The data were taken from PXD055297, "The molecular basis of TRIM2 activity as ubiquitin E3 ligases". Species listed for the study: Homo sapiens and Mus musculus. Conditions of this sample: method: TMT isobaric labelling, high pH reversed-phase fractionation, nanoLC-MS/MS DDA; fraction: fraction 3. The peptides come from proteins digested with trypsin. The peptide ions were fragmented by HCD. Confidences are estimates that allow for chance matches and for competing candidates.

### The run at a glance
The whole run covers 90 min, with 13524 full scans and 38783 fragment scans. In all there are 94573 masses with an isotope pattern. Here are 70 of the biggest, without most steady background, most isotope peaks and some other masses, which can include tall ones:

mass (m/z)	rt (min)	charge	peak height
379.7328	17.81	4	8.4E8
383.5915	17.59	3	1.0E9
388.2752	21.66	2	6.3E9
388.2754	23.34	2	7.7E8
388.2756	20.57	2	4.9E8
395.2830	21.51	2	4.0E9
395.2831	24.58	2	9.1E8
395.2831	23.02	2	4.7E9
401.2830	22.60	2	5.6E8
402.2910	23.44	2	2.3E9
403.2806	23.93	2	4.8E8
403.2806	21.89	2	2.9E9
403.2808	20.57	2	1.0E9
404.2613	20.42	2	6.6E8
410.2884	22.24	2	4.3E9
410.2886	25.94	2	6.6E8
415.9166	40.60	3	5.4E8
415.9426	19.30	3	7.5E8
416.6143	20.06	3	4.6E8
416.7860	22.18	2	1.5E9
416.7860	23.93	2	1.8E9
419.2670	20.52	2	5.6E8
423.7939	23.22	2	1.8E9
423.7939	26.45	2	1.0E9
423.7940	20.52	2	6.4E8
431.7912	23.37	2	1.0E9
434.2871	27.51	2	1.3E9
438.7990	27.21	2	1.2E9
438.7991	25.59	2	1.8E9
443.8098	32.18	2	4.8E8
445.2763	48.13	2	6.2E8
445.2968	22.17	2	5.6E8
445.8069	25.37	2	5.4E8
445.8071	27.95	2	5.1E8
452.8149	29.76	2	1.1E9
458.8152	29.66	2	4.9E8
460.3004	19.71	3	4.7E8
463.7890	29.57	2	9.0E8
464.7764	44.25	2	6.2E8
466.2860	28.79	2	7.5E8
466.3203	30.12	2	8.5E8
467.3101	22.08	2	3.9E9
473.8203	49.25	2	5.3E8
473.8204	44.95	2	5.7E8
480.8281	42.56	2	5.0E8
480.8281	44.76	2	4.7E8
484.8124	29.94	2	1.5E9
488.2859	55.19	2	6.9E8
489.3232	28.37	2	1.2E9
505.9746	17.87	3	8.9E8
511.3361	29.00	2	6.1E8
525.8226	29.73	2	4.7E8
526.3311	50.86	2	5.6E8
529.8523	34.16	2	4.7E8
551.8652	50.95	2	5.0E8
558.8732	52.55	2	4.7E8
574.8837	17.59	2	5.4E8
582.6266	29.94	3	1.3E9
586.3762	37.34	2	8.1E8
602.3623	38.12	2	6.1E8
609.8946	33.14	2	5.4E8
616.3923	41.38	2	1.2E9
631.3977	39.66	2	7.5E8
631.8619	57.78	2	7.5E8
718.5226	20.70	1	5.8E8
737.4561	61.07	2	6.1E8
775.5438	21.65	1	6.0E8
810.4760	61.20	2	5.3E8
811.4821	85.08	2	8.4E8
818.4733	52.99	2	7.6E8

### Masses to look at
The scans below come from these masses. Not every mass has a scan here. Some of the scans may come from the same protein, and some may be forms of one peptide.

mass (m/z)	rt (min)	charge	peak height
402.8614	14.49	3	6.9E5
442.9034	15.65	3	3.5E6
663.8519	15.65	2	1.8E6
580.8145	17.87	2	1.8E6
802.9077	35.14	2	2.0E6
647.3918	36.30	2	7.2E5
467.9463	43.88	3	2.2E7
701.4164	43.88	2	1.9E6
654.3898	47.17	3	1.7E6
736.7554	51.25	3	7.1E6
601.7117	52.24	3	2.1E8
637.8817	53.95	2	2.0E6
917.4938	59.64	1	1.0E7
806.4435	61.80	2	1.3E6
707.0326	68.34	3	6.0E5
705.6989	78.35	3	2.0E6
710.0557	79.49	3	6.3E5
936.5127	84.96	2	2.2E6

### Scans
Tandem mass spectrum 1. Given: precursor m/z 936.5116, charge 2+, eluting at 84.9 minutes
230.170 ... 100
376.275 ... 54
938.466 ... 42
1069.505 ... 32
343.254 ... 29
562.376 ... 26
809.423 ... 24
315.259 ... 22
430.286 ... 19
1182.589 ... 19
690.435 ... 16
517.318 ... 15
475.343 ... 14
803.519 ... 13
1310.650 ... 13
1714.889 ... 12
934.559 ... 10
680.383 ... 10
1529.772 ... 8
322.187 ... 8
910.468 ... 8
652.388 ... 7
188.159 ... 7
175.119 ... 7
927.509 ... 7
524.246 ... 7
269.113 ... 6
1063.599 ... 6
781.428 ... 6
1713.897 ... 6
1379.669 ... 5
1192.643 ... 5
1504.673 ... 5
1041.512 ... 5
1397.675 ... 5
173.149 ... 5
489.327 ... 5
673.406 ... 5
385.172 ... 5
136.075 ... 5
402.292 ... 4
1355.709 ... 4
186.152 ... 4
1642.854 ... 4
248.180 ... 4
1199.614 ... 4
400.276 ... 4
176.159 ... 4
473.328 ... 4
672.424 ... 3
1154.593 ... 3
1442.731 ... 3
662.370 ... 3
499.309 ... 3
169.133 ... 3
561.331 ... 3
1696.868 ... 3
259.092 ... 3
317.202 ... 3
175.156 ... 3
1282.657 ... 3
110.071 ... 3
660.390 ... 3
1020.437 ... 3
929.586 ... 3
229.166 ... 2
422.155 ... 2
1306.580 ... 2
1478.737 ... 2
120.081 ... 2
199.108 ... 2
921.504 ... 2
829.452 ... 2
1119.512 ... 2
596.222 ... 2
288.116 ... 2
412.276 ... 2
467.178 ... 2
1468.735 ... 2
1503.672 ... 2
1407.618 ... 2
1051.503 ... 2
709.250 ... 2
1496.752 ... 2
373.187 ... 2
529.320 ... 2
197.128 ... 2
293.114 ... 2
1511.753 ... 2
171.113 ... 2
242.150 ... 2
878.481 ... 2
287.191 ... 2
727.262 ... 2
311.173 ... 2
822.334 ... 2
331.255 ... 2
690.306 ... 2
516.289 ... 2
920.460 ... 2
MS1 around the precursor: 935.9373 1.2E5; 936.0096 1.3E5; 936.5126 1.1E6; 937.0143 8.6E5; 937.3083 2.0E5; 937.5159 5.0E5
Assignments:
m/z 136.075: imm Y
m/z 230.170: cleaved tag
m/z 242.150: internal-LQ
m/z 259.092: internal-EE
m/z 293.114: internal-YE
m/z 315.259: a1
m/z 343.254: b1
m/z 373.187: internal-MLQ
m/z 376.275: y1
m/z 402.292: a2
m/z 412.276: b2-H2O
m/z 422.155: internal-YEE
m/z 430.286: b2
m/z 467.178: internal-SSYE
m/z 475.343: y2
m/z 489.327: a3
m/z 499.309: b3-H2O
m/z 517.318: b3
m/z 562.376: y3
m/z 652.388: a4
m/z 662.370: b4-H2O
m/z 672.424: y4-H2O
m/z 673.406: y4-NH3
m/z 680.383: b4
m/z 690.435: y4
m/z 781.428: a5
m/z 803.519: y5
m/z 809.423: b5
m/z 910.468: a6
m/z 920.460: b6-H2O
m/z 927.509: precursor-H2O(2+)
m/z 934.559: y6
m/z 938.466: b6
m/z 1041.512: a7
m/z 1051.503: b7-H2O
m/z 1063.599: y7
m/z 1069.505: b7
m/z 1154.593: a8
m/z 1182.589: b8
m/z 1192.643: y8
m/z 1282.657: a9
m/z 1310.650: b9
m/z 1355.709: y9
m/z 1379.669: b10-H2O
m/z 1397.675: b10
m/z 1442.731: y10
m/z 1478.737: b11-H2O
m/z 1496.752: b11
m/z 1511.753: y11-H2O
m/z 1529.772: y11
Peptide call: [TMT6plex]-LSSYEEMLQSVK[TMT6plex]
P(correct): 0.99
Other possibilities: nothing close
Source protein: Exocyst complex component 1 (Exoc1, Q8R3S6)

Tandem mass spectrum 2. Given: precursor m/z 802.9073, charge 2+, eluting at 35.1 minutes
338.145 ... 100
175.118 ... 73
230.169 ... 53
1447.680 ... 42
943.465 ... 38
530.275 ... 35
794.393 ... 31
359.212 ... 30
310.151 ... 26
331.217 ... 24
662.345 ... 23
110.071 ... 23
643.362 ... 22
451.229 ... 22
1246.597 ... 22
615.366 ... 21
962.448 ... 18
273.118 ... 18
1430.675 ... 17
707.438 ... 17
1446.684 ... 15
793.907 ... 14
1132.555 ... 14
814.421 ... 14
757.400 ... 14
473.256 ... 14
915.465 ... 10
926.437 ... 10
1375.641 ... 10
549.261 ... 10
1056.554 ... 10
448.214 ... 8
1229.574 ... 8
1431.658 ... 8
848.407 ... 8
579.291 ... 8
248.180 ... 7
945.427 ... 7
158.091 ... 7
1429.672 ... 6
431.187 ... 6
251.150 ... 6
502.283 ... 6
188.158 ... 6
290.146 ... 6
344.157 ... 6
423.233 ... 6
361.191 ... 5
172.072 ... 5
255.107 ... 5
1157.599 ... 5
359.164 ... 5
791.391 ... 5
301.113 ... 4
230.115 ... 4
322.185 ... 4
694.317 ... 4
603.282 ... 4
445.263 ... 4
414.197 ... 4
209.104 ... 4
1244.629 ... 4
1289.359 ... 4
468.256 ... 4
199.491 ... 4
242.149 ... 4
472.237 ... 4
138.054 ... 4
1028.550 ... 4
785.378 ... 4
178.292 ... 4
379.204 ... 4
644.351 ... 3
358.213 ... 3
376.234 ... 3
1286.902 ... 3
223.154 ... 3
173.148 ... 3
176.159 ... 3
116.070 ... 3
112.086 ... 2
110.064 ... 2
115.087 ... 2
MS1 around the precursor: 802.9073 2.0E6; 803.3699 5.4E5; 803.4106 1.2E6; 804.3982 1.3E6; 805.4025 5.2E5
Assignments:
m/z 112.086: imm R-NH3
m/z 158.091: y1-NH3
m/z 172.072: internal-NG
m/z 175.118: y1
m/z 230.169: cleaved tag
m/z 273.118: y2-NH3
m/z 290.146: y2
m/z 301.113: internal-NGE
m/z 331.217: a1
m/z 344.157: y3-NH3
m/z 359.212: b1
m/z 414.197: internal-INGE
m/z 431.187: y4-NH3
m/z 445.263: a2
m/z 448.214: y4
m/z 473.256: b2
m/z 502.283: a3
m/z 530.275: b3
m/z 549.261: y5
m/z 615.366: a4
m/z 643.362: b4
m/z 662.345: y6
m/z 757.400: b5
m/z 791.391: y7
m/z 793.907: precursor-H2O(2+)
m/z 794.393: precursor-NH3(2+)
m/z 814.421: b6
m/z 848.407: y8
m/z 915.465: a7
m/z 926.437: b7-NH3
m/z 943.465: b7
m/z 945.427: y9-NH3
m/z 962.448: y9
m/z 1028.550: a8
m/z 1056.554: b8
m/z 1132.555: y11
m/z 1157.599: b9
m/z 1229.574: y12-NH3
m/z 1244.629: b10
m/z 1246.597: y12
Peptide call: [TMT6plex]-ENGINGELTSADR
P(correct): 0.99
Other possibilities: nothing close
Source protein: Microtubule-associated protein 2 (Map2, P20357)

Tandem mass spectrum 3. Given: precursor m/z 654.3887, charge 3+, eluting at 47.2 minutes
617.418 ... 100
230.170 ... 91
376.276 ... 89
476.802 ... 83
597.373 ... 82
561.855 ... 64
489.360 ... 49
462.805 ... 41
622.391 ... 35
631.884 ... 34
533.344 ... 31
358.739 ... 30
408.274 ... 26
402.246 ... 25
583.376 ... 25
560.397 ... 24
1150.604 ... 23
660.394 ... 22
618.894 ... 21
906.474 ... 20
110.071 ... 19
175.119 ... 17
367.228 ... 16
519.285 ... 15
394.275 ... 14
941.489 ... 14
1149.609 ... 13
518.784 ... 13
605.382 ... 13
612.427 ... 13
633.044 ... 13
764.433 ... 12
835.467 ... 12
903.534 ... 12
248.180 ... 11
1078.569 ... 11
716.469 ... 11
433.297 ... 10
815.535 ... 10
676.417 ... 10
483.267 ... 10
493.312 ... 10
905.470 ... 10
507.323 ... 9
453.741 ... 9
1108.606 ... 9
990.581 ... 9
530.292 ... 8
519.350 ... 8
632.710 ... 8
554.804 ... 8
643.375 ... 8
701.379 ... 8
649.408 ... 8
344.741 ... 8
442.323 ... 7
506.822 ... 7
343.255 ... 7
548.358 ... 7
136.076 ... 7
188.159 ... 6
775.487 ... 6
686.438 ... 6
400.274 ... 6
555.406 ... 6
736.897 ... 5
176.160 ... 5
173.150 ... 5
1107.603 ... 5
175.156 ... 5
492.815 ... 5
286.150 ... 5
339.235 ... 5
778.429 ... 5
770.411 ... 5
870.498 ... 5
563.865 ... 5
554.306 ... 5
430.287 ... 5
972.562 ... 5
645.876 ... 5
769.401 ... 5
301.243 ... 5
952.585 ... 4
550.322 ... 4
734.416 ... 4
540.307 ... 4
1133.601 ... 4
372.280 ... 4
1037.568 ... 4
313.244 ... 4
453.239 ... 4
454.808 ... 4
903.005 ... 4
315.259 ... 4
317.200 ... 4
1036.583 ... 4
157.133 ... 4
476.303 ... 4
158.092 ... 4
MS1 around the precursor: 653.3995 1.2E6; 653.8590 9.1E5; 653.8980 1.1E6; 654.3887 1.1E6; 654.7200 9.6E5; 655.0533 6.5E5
Assignments:
m/z 110.071: imm H
m/z 230.170: cleaved tag
m/z 358.739: b2(2+)
m/z 376.276: y1
m/z 408.274: b3(2+)
m/z 476.802: b4(2+)
m/z 489.360: y2
m/z 533.344: b5(2+)
m/z 560.397: y3
m/z 561.855: b6(2+)
m/z 597.373: b7(2+)
m/z 617.418: y4
m/z 701.379: b9(2+)
m/z 716.469: b2
m/z 736.897: b10(2+)
m/z 815.535: b3
Peptide call: [TMT6plex]-K[TMT6plex]EVHLGAC[Trioxidation]GALK[TMT6plex]
P(correct): 0.90
Other possibilities: nothing close
Source protein: Catenin delta-1 (Ctnnd1, P30999)

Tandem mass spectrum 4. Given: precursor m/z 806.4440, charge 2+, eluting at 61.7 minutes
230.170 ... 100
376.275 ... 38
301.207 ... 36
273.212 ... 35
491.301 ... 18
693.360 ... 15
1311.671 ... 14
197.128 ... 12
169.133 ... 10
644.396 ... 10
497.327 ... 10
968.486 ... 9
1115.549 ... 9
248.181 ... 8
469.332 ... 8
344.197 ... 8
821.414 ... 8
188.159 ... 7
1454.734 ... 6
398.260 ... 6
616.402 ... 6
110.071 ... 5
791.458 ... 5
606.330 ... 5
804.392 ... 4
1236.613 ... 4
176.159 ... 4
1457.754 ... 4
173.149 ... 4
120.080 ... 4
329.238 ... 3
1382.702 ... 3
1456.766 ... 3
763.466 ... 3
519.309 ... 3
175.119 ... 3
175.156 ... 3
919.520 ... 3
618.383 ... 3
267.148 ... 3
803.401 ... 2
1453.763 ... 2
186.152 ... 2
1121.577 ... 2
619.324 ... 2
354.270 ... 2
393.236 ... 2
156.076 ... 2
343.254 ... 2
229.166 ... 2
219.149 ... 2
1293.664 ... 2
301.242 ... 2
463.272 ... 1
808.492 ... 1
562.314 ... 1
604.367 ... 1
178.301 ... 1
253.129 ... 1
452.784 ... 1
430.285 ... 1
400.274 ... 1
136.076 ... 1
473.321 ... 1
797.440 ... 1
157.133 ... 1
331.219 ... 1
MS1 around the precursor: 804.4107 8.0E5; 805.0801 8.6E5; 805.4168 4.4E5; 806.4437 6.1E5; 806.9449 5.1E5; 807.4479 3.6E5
Assignments:
m/z 120.080: imm F
m/z 169.133: internal-PV-CO
m/z 197.128: internal-PV
m/z 230.170: cleaved tag
m/z 273.212: a1
m/z 301.207: b1
m/z 344.197: internal-PVF
m/z 376.275: y1
m/z 398.260: b2
m/z 469.332: a3
m/z 491.301: y2
m/z 497.327: b3
m/z 606.330: y3
m/z 616.402: a4
m/z 619.324: internal-PVFFQ
m/z 644.396: b4
m/z 693.360: y4
m/z 763.466: a5
m/z 791.458: b5
m/z 797.440: precursor-H2O(2+)
m/z 803.401: y5-H2O
m/z 804.392: y5-NH3
m/z 821.414: y5
m/z 919.520: b6
m/z 968.486: y6
m/z 1115.549: y7
m/z 1121.577: b8
m/z 1236.613: b9
m/z 1293.664: y9-H2O
m/z 1311.671: y9
Peptide call: [TMT6plex]-APVFFQSDDK[TMT6plex]
P(correct): 0.99
Other possibilities: nothing close
Source protein: Microtubule-associated protein 2 (Map2, P20357)

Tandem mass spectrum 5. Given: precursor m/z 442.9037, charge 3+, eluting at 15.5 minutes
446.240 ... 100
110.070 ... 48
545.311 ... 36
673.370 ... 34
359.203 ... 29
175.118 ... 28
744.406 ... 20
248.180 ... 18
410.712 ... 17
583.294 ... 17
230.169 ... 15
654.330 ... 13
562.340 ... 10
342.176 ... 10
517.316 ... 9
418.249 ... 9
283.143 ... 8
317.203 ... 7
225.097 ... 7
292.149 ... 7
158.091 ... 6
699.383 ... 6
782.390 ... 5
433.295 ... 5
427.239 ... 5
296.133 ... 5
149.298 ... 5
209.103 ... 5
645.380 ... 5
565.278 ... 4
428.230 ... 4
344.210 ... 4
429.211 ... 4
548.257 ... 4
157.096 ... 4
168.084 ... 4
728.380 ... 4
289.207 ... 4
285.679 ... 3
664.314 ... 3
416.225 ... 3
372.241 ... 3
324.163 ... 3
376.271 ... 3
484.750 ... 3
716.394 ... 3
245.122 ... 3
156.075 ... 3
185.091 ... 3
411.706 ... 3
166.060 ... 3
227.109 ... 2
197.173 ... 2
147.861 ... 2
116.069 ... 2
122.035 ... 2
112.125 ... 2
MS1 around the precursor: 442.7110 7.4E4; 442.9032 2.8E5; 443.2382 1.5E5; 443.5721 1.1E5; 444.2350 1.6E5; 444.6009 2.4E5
Assignments:
m/z 110.070: imm H
m/z 157.096: internal-SP-CO
m/z 158.091: y1-NH3
m/z 175.118: y1
m/z 185.091: internal-SP
m/z 209.103: internal-AH
m/z 225.097: internal-HS
m/z 230.169: cleaved tag
m/z 245.122: y2-NH3
m/z 283.143: y5-H2O(2+)
m/z 289.207: a1
m/z 292.149: y5(2+)
m/z 296.133: internal-AHS
m/z 317.203: b1
m/z 342.176: y3-NH3
m/z 359.203: y3
m/z 418.249: a2
m/z 428.230: b2-H2O
m/z 429.211: y4-NH3
m/z 446.240: b2
m/z 484.750: b7(2+)
m/z 517.316: a3
m/z 545.311: b3
m/z 565.278: y5-H2O
m/z 583.294: y5
m/z 654.330: y6
m/z 673.370: b4
m/z 744.406: b5
m/z 782.390: y7
Peptide call: [TMT6plex]-SEVQAHSPSR
P(correct): 0.99
Other possibilities: nothing close
Source protein: Microtubule-associated protein 2 (Map2, P20357)

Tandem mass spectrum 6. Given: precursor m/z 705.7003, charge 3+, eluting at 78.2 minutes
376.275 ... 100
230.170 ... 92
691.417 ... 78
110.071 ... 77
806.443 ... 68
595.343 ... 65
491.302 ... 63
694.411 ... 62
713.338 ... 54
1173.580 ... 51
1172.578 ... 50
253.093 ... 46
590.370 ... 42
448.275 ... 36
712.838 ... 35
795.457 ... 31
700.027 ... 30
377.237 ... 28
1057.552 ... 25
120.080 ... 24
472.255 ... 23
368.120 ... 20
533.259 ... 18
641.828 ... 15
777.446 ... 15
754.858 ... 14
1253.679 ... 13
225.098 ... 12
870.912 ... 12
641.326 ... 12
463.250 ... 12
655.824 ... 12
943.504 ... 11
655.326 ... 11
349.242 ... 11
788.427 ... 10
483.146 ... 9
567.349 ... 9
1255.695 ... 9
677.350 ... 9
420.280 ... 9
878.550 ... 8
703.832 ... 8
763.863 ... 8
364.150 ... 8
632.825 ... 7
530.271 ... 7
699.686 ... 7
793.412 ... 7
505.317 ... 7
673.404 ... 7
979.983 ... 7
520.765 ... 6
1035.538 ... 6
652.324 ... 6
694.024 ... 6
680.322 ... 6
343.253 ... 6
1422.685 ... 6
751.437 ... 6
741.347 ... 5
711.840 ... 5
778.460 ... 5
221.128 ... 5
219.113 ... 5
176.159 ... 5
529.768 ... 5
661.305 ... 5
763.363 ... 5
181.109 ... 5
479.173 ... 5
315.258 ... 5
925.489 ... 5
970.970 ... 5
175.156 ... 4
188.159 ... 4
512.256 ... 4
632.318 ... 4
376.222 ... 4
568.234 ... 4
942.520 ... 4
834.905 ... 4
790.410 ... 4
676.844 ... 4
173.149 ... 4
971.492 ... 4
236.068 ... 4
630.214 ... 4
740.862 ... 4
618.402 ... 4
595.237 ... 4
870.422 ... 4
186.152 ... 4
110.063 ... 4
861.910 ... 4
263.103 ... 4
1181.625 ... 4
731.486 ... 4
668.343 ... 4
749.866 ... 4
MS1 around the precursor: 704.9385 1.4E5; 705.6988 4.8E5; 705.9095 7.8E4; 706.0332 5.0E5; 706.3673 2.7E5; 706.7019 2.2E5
Assignments:
m/z 110.071: imm H
m/z 120.080: imm F
m/z 219.113: internal-AF
m/z 225.098: internal-DH-CO
m/z 230.170: cleaved tag
m/z 253.093: internal-DH
m/z 263.103: internal-FD
m/z 349.242: a1
m/z 364.150: internal-TFD
m/z 368.120: internal-DDH
m/z 376.275: y1
m/z 377.237: b1
m/z 420.280: a2
m/z 448.275: b2
m/z 463.250: y6-H2O(2+)
m/z 472.255: y6(2+)
m/z 479.173: internal-TFDD
m/z 483.146: internal-DDHD
m/z 491.302: y2
m/z 520.765: y7-H2O(2+)
m/z 529.768: y7(2+)
m/z 567.349: a3
m/z 590.370: y3
m/z 595.343: b3
m/z 655.326: b9(2+)
m/z 655.824: b9(2+) iso1
m/z 673.404: y4-H2O
m/z 691.417: y4
m/z 694.411: b4
m/z 699.686: precursor-H2O(3+)
m/z 700.027: precursor-NH3(3+)
m/z 703.832: b10-H2O(2+)
m/z 712.838: b10(2+)
m/z 713.338: b10(2+) iso1
m/z 763.363: b11(2+)
m/z 763.863: b11(2+) iso1
m/z 777.446: b5-H2O
m/z 788.427: y5-H2O
m/z 795.457: b5
m/z 806.443: y5
m/z 925.489: y6-H2O
m/z 942.520: b6
m/z 943.504: y6
m/z 1057.552: b7
m/z 1172.578: b8
m/z 1173.580: b8 iso1
Peptide call: [TMT6plex]-FAFVTFDDHDTVDK[TMT6plex]
P(correct): 0.99
Other possibilities: nothing close
Source protein: Heterogeneous nuclear ribonucleoprotein A3 (Hnrnpa3, Q8BG05)

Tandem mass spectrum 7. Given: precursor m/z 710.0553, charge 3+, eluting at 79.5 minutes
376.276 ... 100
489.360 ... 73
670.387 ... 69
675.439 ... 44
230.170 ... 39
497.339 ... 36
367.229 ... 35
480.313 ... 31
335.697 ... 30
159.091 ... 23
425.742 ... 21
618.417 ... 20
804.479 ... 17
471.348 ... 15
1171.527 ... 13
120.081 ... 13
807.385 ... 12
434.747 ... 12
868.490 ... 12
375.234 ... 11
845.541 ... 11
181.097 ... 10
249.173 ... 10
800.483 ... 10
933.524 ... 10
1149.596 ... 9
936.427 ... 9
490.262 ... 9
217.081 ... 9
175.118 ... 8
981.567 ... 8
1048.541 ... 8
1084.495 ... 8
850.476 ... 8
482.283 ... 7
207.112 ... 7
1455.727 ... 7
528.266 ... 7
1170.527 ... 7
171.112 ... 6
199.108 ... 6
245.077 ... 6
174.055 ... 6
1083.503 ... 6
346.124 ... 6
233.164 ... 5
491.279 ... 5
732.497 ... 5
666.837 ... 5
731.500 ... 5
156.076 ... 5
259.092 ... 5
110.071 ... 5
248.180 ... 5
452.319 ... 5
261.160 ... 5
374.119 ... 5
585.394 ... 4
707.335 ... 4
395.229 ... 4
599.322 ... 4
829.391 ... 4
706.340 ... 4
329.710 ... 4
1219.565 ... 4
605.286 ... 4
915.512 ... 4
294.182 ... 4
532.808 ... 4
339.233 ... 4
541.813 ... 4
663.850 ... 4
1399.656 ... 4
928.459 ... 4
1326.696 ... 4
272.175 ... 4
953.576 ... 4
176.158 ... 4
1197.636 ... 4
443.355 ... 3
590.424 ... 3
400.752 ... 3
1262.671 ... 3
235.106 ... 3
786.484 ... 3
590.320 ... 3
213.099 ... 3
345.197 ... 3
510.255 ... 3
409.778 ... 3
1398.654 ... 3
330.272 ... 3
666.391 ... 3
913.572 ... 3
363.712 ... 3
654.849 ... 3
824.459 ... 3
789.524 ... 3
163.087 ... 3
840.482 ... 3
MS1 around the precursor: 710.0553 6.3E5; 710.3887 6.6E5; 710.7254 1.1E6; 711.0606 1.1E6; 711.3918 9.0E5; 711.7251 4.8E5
Assignments:
m/z 120.081: imm F
m/z 175.118: y1
m/z 230.170: cleaved tag
m/z 330.272: a1
m/z 375.234: y3
m/z 443.355: a2
m/z 471.348: b2
m/z 490.262: y4
m/z 590.424: a3
m/z 605.286: y5
m/z 618.417: b3
m/z 706.340: y6
m/z 731.500: b4
m/z 807.385: y7
m/z 845.541: b6
m/z 936.427: y8
m/z 1083.503: y9
m/z 1170.527: y10
Peptide call: K[TMT6plex]LFIGGLSFETTDDSLR
P(correct): 0.90
Other possibilities: nothing close
Source protein: Heterogeneous nuclear ribonucleoprotein A3 (Hnrnpa3, Q8BG05)

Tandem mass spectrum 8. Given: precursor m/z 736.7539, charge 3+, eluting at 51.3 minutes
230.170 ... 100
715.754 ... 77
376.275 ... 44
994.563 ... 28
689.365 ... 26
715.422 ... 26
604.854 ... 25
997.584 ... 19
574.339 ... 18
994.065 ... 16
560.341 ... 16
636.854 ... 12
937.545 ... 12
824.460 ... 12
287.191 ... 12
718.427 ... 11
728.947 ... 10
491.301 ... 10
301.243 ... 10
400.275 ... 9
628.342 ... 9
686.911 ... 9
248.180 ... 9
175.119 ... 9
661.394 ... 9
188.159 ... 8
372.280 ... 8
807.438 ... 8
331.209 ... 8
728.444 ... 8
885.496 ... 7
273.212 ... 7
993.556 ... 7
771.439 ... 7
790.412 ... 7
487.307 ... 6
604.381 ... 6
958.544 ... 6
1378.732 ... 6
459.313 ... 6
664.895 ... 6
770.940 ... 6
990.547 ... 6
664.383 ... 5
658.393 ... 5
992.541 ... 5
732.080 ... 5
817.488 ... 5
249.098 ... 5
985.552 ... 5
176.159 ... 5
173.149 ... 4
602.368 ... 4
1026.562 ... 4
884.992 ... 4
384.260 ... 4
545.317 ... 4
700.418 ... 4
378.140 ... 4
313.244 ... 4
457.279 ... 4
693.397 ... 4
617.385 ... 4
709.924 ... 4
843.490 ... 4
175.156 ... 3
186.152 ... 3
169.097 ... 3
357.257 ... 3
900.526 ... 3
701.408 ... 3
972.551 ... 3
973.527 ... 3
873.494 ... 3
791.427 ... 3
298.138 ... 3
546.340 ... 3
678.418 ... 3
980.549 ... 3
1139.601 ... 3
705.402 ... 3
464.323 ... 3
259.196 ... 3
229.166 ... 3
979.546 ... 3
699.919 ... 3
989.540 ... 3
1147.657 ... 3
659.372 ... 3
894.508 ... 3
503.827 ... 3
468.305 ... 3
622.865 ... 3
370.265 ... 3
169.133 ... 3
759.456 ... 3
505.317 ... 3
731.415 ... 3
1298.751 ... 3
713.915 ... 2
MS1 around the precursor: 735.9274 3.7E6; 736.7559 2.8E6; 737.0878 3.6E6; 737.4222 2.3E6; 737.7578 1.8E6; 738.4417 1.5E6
Assignments:
m/z 230.170: cleaved tag
m/z 259.196: a1
m/z 287.191: b1
m/z 372.280: a2
m/z 376.275: y1
m/z 400.275: b2
m/z 459.313: a3
m/z 487.307: b3
m/z 491.301: y2
m/z 546.340: a4
m/z 574.339: b4
m/z 604.381: y3
m/z 622.865: b8(2+)
m/z 689.365: b5
m/z 700.418: y4-H2O
m/z 701.408: y4-NH3
m/z 709.924: y8(2+)
m/z 715.422: precursor-CH4SO(3+)
m/z 718.427: y4
m/z 790.412: b6
m/z 817.488: y5
m/z 997.584: y7-CH4SO
Peptide call: [TMT6plex]-GLSSDTK[TMT6plex]PM[Oxidation]VNLDK[TMT6plex]
P(correct): 0.99
Other possibilities: nothing close
Source protein: SAP domain-containing ribonucleoprotein (Sarnp, Q9D1J3)

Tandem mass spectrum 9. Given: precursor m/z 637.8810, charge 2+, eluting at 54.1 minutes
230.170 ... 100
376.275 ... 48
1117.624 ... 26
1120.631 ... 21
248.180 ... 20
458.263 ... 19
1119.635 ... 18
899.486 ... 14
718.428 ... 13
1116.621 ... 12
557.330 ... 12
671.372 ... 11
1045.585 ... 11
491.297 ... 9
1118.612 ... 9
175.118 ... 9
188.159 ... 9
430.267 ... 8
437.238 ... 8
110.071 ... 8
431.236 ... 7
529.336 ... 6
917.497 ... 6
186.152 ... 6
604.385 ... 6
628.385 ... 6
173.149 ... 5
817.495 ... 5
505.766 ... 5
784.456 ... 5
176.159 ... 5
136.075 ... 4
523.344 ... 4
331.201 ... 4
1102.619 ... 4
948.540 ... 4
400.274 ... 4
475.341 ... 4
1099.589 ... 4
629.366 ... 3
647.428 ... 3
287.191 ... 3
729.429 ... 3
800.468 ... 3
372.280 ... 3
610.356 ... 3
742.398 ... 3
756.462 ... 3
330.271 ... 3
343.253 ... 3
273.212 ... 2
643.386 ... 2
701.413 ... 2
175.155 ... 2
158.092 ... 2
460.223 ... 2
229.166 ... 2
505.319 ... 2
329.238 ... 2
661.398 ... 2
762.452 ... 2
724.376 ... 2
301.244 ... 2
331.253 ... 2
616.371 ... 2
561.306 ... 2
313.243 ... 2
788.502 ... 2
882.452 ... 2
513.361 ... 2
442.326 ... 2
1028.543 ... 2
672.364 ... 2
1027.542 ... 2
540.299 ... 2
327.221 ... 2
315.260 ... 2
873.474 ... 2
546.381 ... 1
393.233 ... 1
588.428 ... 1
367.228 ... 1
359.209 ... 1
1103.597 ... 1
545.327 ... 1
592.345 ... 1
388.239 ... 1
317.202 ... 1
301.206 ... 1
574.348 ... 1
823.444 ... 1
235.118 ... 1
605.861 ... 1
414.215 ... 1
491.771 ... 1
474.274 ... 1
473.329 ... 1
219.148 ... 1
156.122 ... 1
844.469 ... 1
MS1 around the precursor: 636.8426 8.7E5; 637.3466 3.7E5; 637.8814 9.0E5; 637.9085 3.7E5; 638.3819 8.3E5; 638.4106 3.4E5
Against scan 8, the neutral mass is about 933.49 Da lighter. Recurring here: scan 8's y1, y2, y3, y4 and y5.
Assignments:
m/z 230.170: cleaved tag
m/z 327.221: b1
m/z 376.275: y1
m/z 430.267: a2
m/z 458.263: b2
m/z 474.274: y2-NH3
m/z 491.297: y2
m/z 529.336: a3
m/z 557.330: b3
m/z 604.385: y3
m/z 629.366: precursor-NH3(2+)
m/z 671.372: b4
m/z 718.428: y4
m/z 756.462: a5
m/z 784.456: b5
m/z 800.468: y5-NH3
m/z 817.495: y5
m/z 882.452: b6-NH3
m/z 899.486: b6
m/z 948.540: y6
Peptide call: [TMT6plex]-PMVNLDK[TMT6plex]
P(correct): 0.99
Other possibilities: nothing close
Source protein: SAP domain-containing ribonucleoprotein (Sarnp, Q9D1J3)

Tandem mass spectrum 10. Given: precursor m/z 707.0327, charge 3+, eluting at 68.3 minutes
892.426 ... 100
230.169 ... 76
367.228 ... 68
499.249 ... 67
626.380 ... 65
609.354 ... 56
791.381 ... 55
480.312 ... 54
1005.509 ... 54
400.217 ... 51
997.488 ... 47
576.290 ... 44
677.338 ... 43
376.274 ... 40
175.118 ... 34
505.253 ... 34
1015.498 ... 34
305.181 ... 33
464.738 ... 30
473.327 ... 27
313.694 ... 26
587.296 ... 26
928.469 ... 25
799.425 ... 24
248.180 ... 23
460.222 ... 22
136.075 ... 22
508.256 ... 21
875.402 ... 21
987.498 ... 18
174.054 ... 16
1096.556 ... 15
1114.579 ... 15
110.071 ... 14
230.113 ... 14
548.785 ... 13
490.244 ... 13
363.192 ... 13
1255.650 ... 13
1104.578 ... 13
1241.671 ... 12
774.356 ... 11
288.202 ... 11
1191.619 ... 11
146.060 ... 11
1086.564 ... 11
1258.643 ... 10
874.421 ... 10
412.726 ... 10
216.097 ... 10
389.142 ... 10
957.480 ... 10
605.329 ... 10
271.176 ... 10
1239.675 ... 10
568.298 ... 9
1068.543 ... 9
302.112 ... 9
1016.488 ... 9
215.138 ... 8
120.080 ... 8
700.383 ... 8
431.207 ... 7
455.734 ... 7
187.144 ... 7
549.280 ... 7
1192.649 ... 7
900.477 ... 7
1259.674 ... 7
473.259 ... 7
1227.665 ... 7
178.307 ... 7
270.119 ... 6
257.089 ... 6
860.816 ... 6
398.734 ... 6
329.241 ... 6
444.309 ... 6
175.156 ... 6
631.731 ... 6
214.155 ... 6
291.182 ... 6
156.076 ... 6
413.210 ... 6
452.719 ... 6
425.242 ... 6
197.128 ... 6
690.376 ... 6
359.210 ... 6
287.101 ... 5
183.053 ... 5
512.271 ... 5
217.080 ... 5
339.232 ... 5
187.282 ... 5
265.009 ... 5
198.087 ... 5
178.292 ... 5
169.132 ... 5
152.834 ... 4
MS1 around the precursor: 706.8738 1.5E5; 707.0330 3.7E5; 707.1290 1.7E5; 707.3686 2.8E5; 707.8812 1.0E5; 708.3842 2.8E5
Assignments:
m/z 110.071: imm H
m/z 175.118: y1
m/z 187.144: internal-LT-CO
m/z 197.128: internal-LT-H2O
m/z 198.087: internal-TN-H2O
m/z 215.138: internal-LT
m/z 216.097: internal-TN
m/z 217.080: internal-ES
m/z 230.113: internal-TAG
m/z 230.169: cleaved tag
m/z 271.176: y2-NH3
m/z 288.202: y2
m/z 305.181: b3(2+)
m/z 339.232: a1
m/z 367.228: b1
m/z 400.217: b4(2+)
m/z 431.207: y3-NH3
m/z 455.734: b5-H2O(2+)
m/z 464.738: b5(2+)
m/z 480.312: b2
m/z 499.249: b6-H2O(2+)
m/z 505.253: y4
m/z 508.256: b6(2+)
m/z 548.785: b7-H2O(2+)
m/z 576.290: y5
m/z 605.329: b8-H2O(2+)
m/z 609.354: b3
m/z 677.338: y6
m/z 774.356: y7-NH3
m/z 791.381: y7
m/z 799.425: b4
m/z 874.421: y8-H2O
m/z 875.402: y8-NH3
m/z 892.426: y8
m/z 900.477: a5
m/z 928.469: b5
m/z 987.498: y9-H2O
m/z 997.488: b6-H2O
m/z 1005.509: y9
m/z 1015.498: b6
m/z 1086.564: y10-H2O
m/z 1096.556: b7-H2O
m/z 1104.578: y10
m/z 1114.579: b7
m/z 1191.619: y11
Peptide call: [TMT6plex]-HIEW[Trp->Kynurenin]ESVLTNTAGC[Carbamidomethyl]LR
P(correct): 0.90
Other possibilities: nothing close
Source protein: Catenin delta-1 (Ctnnd1, P30999)

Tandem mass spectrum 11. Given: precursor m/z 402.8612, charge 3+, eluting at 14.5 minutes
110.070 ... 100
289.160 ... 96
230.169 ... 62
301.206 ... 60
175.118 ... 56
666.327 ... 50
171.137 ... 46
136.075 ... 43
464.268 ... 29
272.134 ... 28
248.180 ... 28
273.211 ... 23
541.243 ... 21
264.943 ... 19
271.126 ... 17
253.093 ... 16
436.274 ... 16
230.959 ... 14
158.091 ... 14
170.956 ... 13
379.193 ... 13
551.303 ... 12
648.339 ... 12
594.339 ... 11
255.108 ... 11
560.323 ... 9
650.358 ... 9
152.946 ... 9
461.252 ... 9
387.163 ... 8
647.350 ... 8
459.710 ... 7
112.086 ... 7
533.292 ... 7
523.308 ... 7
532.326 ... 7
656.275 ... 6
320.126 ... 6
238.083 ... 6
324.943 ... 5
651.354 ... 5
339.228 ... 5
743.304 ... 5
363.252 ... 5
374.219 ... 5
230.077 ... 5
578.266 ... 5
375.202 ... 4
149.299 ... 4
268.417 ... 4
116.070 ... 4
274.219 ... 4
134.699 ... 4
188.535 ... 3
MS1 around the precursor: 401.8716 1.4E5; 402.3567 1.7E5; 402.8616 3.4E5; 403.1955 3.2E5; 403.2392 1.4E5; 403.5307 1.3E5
Assignments:
m/z 110.070: imm H
m/z 112.086: imm R-NH3
m/z 136.075: imm Y
m/z 158.091: y1-NH3
m/z 175.118: y1
m/z 230.077: internal-DN
m/z 230.169: cleaved tag
m/z 253.093: internal-DH
m/z 271.126: y4(2+)
m/z 272.134: y2-NH3
m/z 273.211: a1
m/z 289.160: y2
m/z 301.206: b1
m/z 320.126: y5-NH3(2+)
m/z 387.163: y3-NH3
m/z 436.274: a2
m/z 459.710: b6(2+)
m/z 464.268: b2
m/z 523.308: a3
m/z 533.292: b3-H2O
m/z 541.243: y4
m/z 551.303: b3
m/z 656.275: y5
m/z 666.327: b4
m/z 743.304: y6
Peptide call: [TMT6plex]-AYSDHDNR
P(correct): 0.99
Other possibilities: nothing close
Source protein: Coiled-coil domain-containing protein 9 (Ccdc9, Q8VC31)

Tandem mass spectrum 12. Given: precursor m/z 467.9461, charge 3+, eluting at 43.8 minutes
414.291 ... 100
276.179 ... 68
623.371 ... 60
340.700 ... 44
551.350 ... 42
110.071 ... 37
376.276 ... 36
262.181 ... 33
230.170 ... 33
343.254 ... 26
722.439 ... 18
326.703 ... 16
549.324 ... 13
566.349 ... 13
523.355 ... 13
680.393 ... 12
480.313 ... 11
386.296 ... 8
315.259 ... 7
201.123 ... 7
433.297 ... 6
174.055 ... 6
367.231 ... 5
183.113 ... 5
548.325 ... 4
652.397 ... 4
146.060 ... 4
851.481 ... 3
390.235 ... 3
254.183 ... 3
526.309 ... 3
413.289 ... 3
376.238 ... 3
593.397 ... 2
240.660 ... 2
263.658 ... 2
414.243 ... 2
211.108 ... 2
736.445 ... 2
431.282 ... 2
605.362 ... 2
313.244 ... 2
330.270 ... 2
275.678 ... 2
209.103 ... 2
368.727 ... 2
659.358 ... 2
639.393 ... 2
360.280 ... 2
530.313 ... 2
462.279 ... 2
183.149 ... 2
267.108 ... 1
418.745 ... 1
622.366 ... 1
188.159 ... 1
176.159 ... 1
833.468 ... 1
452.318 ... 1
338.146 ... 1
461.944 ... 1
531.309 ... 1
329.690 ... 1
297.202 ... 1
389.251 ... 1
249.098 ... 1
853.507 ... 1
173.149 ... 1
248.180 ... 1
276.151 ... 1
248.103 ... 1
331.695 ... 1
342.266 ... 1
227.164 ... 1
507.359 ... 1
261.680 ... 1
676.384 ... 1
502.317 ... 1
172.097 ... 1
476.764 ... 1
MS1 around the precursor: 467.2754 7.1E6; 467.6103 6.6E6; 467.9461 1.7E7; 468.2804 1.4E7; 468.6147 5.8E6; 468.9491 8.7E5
Assignments:
m/z 110.071: imm H
m/z 209.103: internal-AH
m/z 230.170: cleaved tag
m/z 248.103: internal-GW[Trp->Kynurenin]
m/z 249.098: internal-HE-H2O
m/z 267.108: internal-HE
m/z 276.179: b3(2+)
m/z 315.259: a1
m/z 331.695: b4-H2O(2+)
m/z 338.146: internal-AHE
m/z 340.700: b4(2+)
m/z 343.254: b1
m/z 376.276: y1
m/z 386.296: a2
m/z 390.235: b5(2+)
m/z 414.291: b2
m/z 418.745: b6(2+)
m/z 461.944: precursor-H2O(3+)
m/z 462.279: precursor-H2O(3+) iso1
m/z 523.355: a3
m/z 549.324: y2-NH3
m/z 551.350: b3
m/z 566.349: y2
m/z 605.362: y3-H2O
m/z 623.371: y3
m/z 652.397: a4
m/z 680.393: b4
m/z 722.439: y4
m/z 833.468: y5-H2O
m/z 851.481: y5
Peptide call: [TMT6plex]-LAHEVGW[Trp->Kynurenin]K[TMT6plex]
P(correct): 0.90
Other possibilities: nothing close
Source protein: Large ribosomal subunit protein uL13 (Rpl13a, P19253)

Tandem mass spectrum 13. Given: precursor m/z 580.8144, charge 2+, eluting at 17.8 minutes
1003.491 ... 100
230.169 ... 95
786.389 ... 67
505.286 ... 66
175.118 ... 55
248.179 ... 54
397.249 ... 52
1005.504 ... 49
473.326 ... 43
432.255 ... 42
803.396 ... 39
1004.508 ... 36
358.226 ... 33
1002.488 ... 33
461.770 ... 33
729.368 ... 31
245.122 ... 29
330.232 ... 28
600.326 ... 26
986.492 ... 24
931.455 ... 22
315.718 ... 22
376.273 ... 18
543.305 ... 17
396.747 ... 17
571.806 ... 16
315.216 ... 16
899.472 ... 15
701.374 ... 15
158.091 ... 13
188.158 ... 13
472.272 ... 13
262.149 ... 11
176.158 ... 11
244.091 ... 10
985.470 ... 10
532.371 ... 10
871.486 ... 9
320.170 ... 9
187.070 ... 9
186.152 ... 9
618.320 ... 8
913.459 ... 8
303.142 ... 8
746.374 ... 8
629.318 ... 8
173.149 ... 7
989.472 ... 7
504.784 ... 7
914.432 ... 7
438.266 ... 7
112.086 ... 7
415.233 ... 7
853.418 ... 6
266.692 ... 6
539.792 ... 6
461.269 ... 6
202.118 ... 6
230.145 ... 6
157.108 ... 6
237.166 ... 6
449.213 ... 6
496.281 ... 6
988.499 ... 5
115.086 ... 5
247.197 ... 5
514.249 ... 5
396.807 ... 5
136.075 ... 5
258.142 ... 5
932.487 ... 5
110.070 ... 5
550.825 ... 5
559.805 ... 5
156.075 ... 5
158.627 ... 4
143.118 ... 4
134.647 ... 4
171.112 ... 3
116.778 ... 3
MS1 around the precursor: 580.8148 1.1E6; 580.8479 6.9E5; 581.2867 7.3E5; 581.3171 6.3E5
Assignments:
m/z 112.086: imm R-NH3
m/z 157.108: y1-H2O
m/z 158.091: y1-NH3
m/z 175.118: y1
m/z 230.169: cleaved tag
m/z 244.091: internal-GEG
m/z 245.122: y2-NH3
m/z 258.142: internal-GLS
m/z 262.149: y2
m/z 330.232: a1
m/z 358.226: b1
m/z 432.255: y4
m/z 472.272: b3
m/z 543.305: b4
m/z 571.806: precursor-H2O(2+)
m/z 600.326: b5
m/z 618.320: y6
m/z 701.374: a6
m/z 729.368: b6
m/z 746.374: y8
m/z 786.389: b7
m/z 803.396: y9
m/z 899.472: b8
Peptide call: [TMT6plex]-QGGAGEGLSR
P(correct): 0.99
Other possibilities: nothing close
Source protein: Microtubule-associated protein 2 (Map2, P20357)

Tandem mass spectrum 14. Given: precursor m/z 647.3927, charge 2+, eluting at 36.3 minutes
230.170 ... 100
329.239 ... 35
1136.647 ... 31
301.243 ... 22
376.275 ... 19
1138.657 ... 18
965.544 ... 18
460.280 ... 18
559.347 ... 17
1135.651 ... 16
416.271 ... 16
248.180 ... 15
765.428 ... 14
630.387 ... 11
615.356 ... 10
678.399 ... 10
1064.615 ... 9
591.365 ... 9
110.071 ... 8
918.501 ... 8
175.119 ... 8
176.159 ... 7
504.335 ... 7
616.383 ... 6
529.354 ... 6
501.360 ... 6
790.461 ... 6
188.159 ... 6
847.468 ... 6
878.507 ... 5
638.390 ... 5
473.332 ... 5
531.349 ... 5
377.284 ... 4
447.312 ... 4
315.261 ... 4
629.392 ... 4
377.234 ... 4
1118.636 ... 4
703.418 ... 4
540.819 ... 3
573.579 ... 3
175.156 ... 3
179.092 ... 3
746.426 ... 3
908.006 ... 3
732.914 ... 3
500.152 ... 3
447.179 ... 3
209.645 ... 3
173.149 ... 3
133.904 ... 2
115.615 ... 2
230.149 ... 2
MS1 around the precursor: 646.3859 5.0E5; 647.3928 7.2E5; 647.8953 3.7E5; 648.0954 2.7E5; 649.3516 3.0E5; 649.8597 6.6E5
Assignments:
m/z 230.170: cleaved tag
m/z 301.243: a1
m/z 329.239: b1
m/z 376.275: y1
m/z 416.271: b2
m/z 447.312: y2
m/z 501.360: a3
m/z 504.335: y3
m/z 529.354: b3
m/z 591.365: y4
m/z 616.383: b4
m/z 638.390: precursor-H2O(2+)
m/z 678.399: y5
m/z 703.418: b5
m/z 765.428: y6
m/z 790.461: b6
m/z 847.468: b7
m/z 878.507: y7
m/z 918.501: b8
m/z 965.544: y8
Peptide call: [TMT6plex]-VSLSSSGAK[TMT6plex]
P(correct): 0.99
Other possibilities: nothing close
Source protein: Protein moonraker (Kiaa0753, Q6A000)

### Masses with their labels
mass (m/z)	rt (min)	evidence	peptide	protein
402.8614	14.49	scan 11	[TMT6plex]-AYSDHDNR	Ccdc9
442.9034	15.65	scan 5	[TMT6plex]-SEVQAHSPSR	Map2
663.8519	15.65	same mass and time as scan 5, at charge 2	[TMT6plex]-SEVQAHSPSR	Map2
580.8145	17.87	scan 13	[TMT6plex]-QGGAGEGLSR	Map2
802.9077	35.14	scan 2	[TMT6plex]-ENGINGELTSADR	Map2
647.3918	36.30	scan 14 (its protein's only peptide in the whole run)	[TMT6plex]-VSLSSSGAK[TMT6plex]	Kiaa0753 (rests on one peptide)
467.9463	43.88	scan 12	[TMT6plex]-LAHEVGW[Trp->Kynurenin]K[TMT6plex]	Rpl13a
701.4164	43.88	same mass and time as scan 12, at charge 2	[TMT6plex]-LAHEVGW[Trp->Kynurenin]K[TMT6plex]	Rpl13a
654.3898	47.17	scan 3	[TMT6plex]-K[TMT6plex]EVHLGAC[Trioxidation]GALK[TMT6plex]	Ctnnd1
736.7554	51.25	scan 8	[TMT6plex]-GLSSDTK[TMT6plex]PM[Oxidation]VNLDK[TMT6plex]	Sarnp
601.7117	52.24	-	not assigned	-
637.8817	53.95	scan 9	[TMT6plex]-PMVNLDK[TMT6plex]	Sarnp
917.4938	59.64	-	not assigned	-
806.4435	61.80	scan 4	[TMT6plex]-APVFFQSDDK[TMT6plex]	Map2
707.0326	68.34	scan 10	[TMT6plex]-HIEW[Trp->Kynurenin]ESVLTNTAGC[Carbamidomethyl]LR	Ctnnd1
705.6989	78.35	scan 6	[TMT6plex]-FAFVTFDDHDTVDK[TMT6plex]	Hnrnpa3
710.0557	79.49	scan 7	K[TMT6plex]LFIGGLSFETTDDSLR	Hnrnpa3
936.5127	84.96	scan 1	[TMT6plex]-LSSYEEMLQSVK[TMT6plex]	Exoc1

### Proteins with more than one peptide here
- Scans 2, 4, 5 and 13: 4 peptides of Microtubule-associated protein 2 (Map2, P20357). These scans cover residues 34-43, 72-84, 340-349 and 1479-1488 of its 1828 residues.
- Scans 3 and 10: 2 peptides of Catenin delta-1 (Ctnnd1, P30999). These scans cover residues 422-433 and 520-535 of its 938 residues.
- Scans 6 and 7: 2 peptides of Heterogeneous nuclear ribonucleoprotein A3 (Hnrnpa3, Q8BG05). These scans cover residues 36-52 and 169-182 of its 379 residues.
- Scans 8 and 9: 2 peptides of SAP domain-containing ribonucleoprotein (Sarnp, Q9D1J3). These scans cover residues 136-149 of its 210 residues.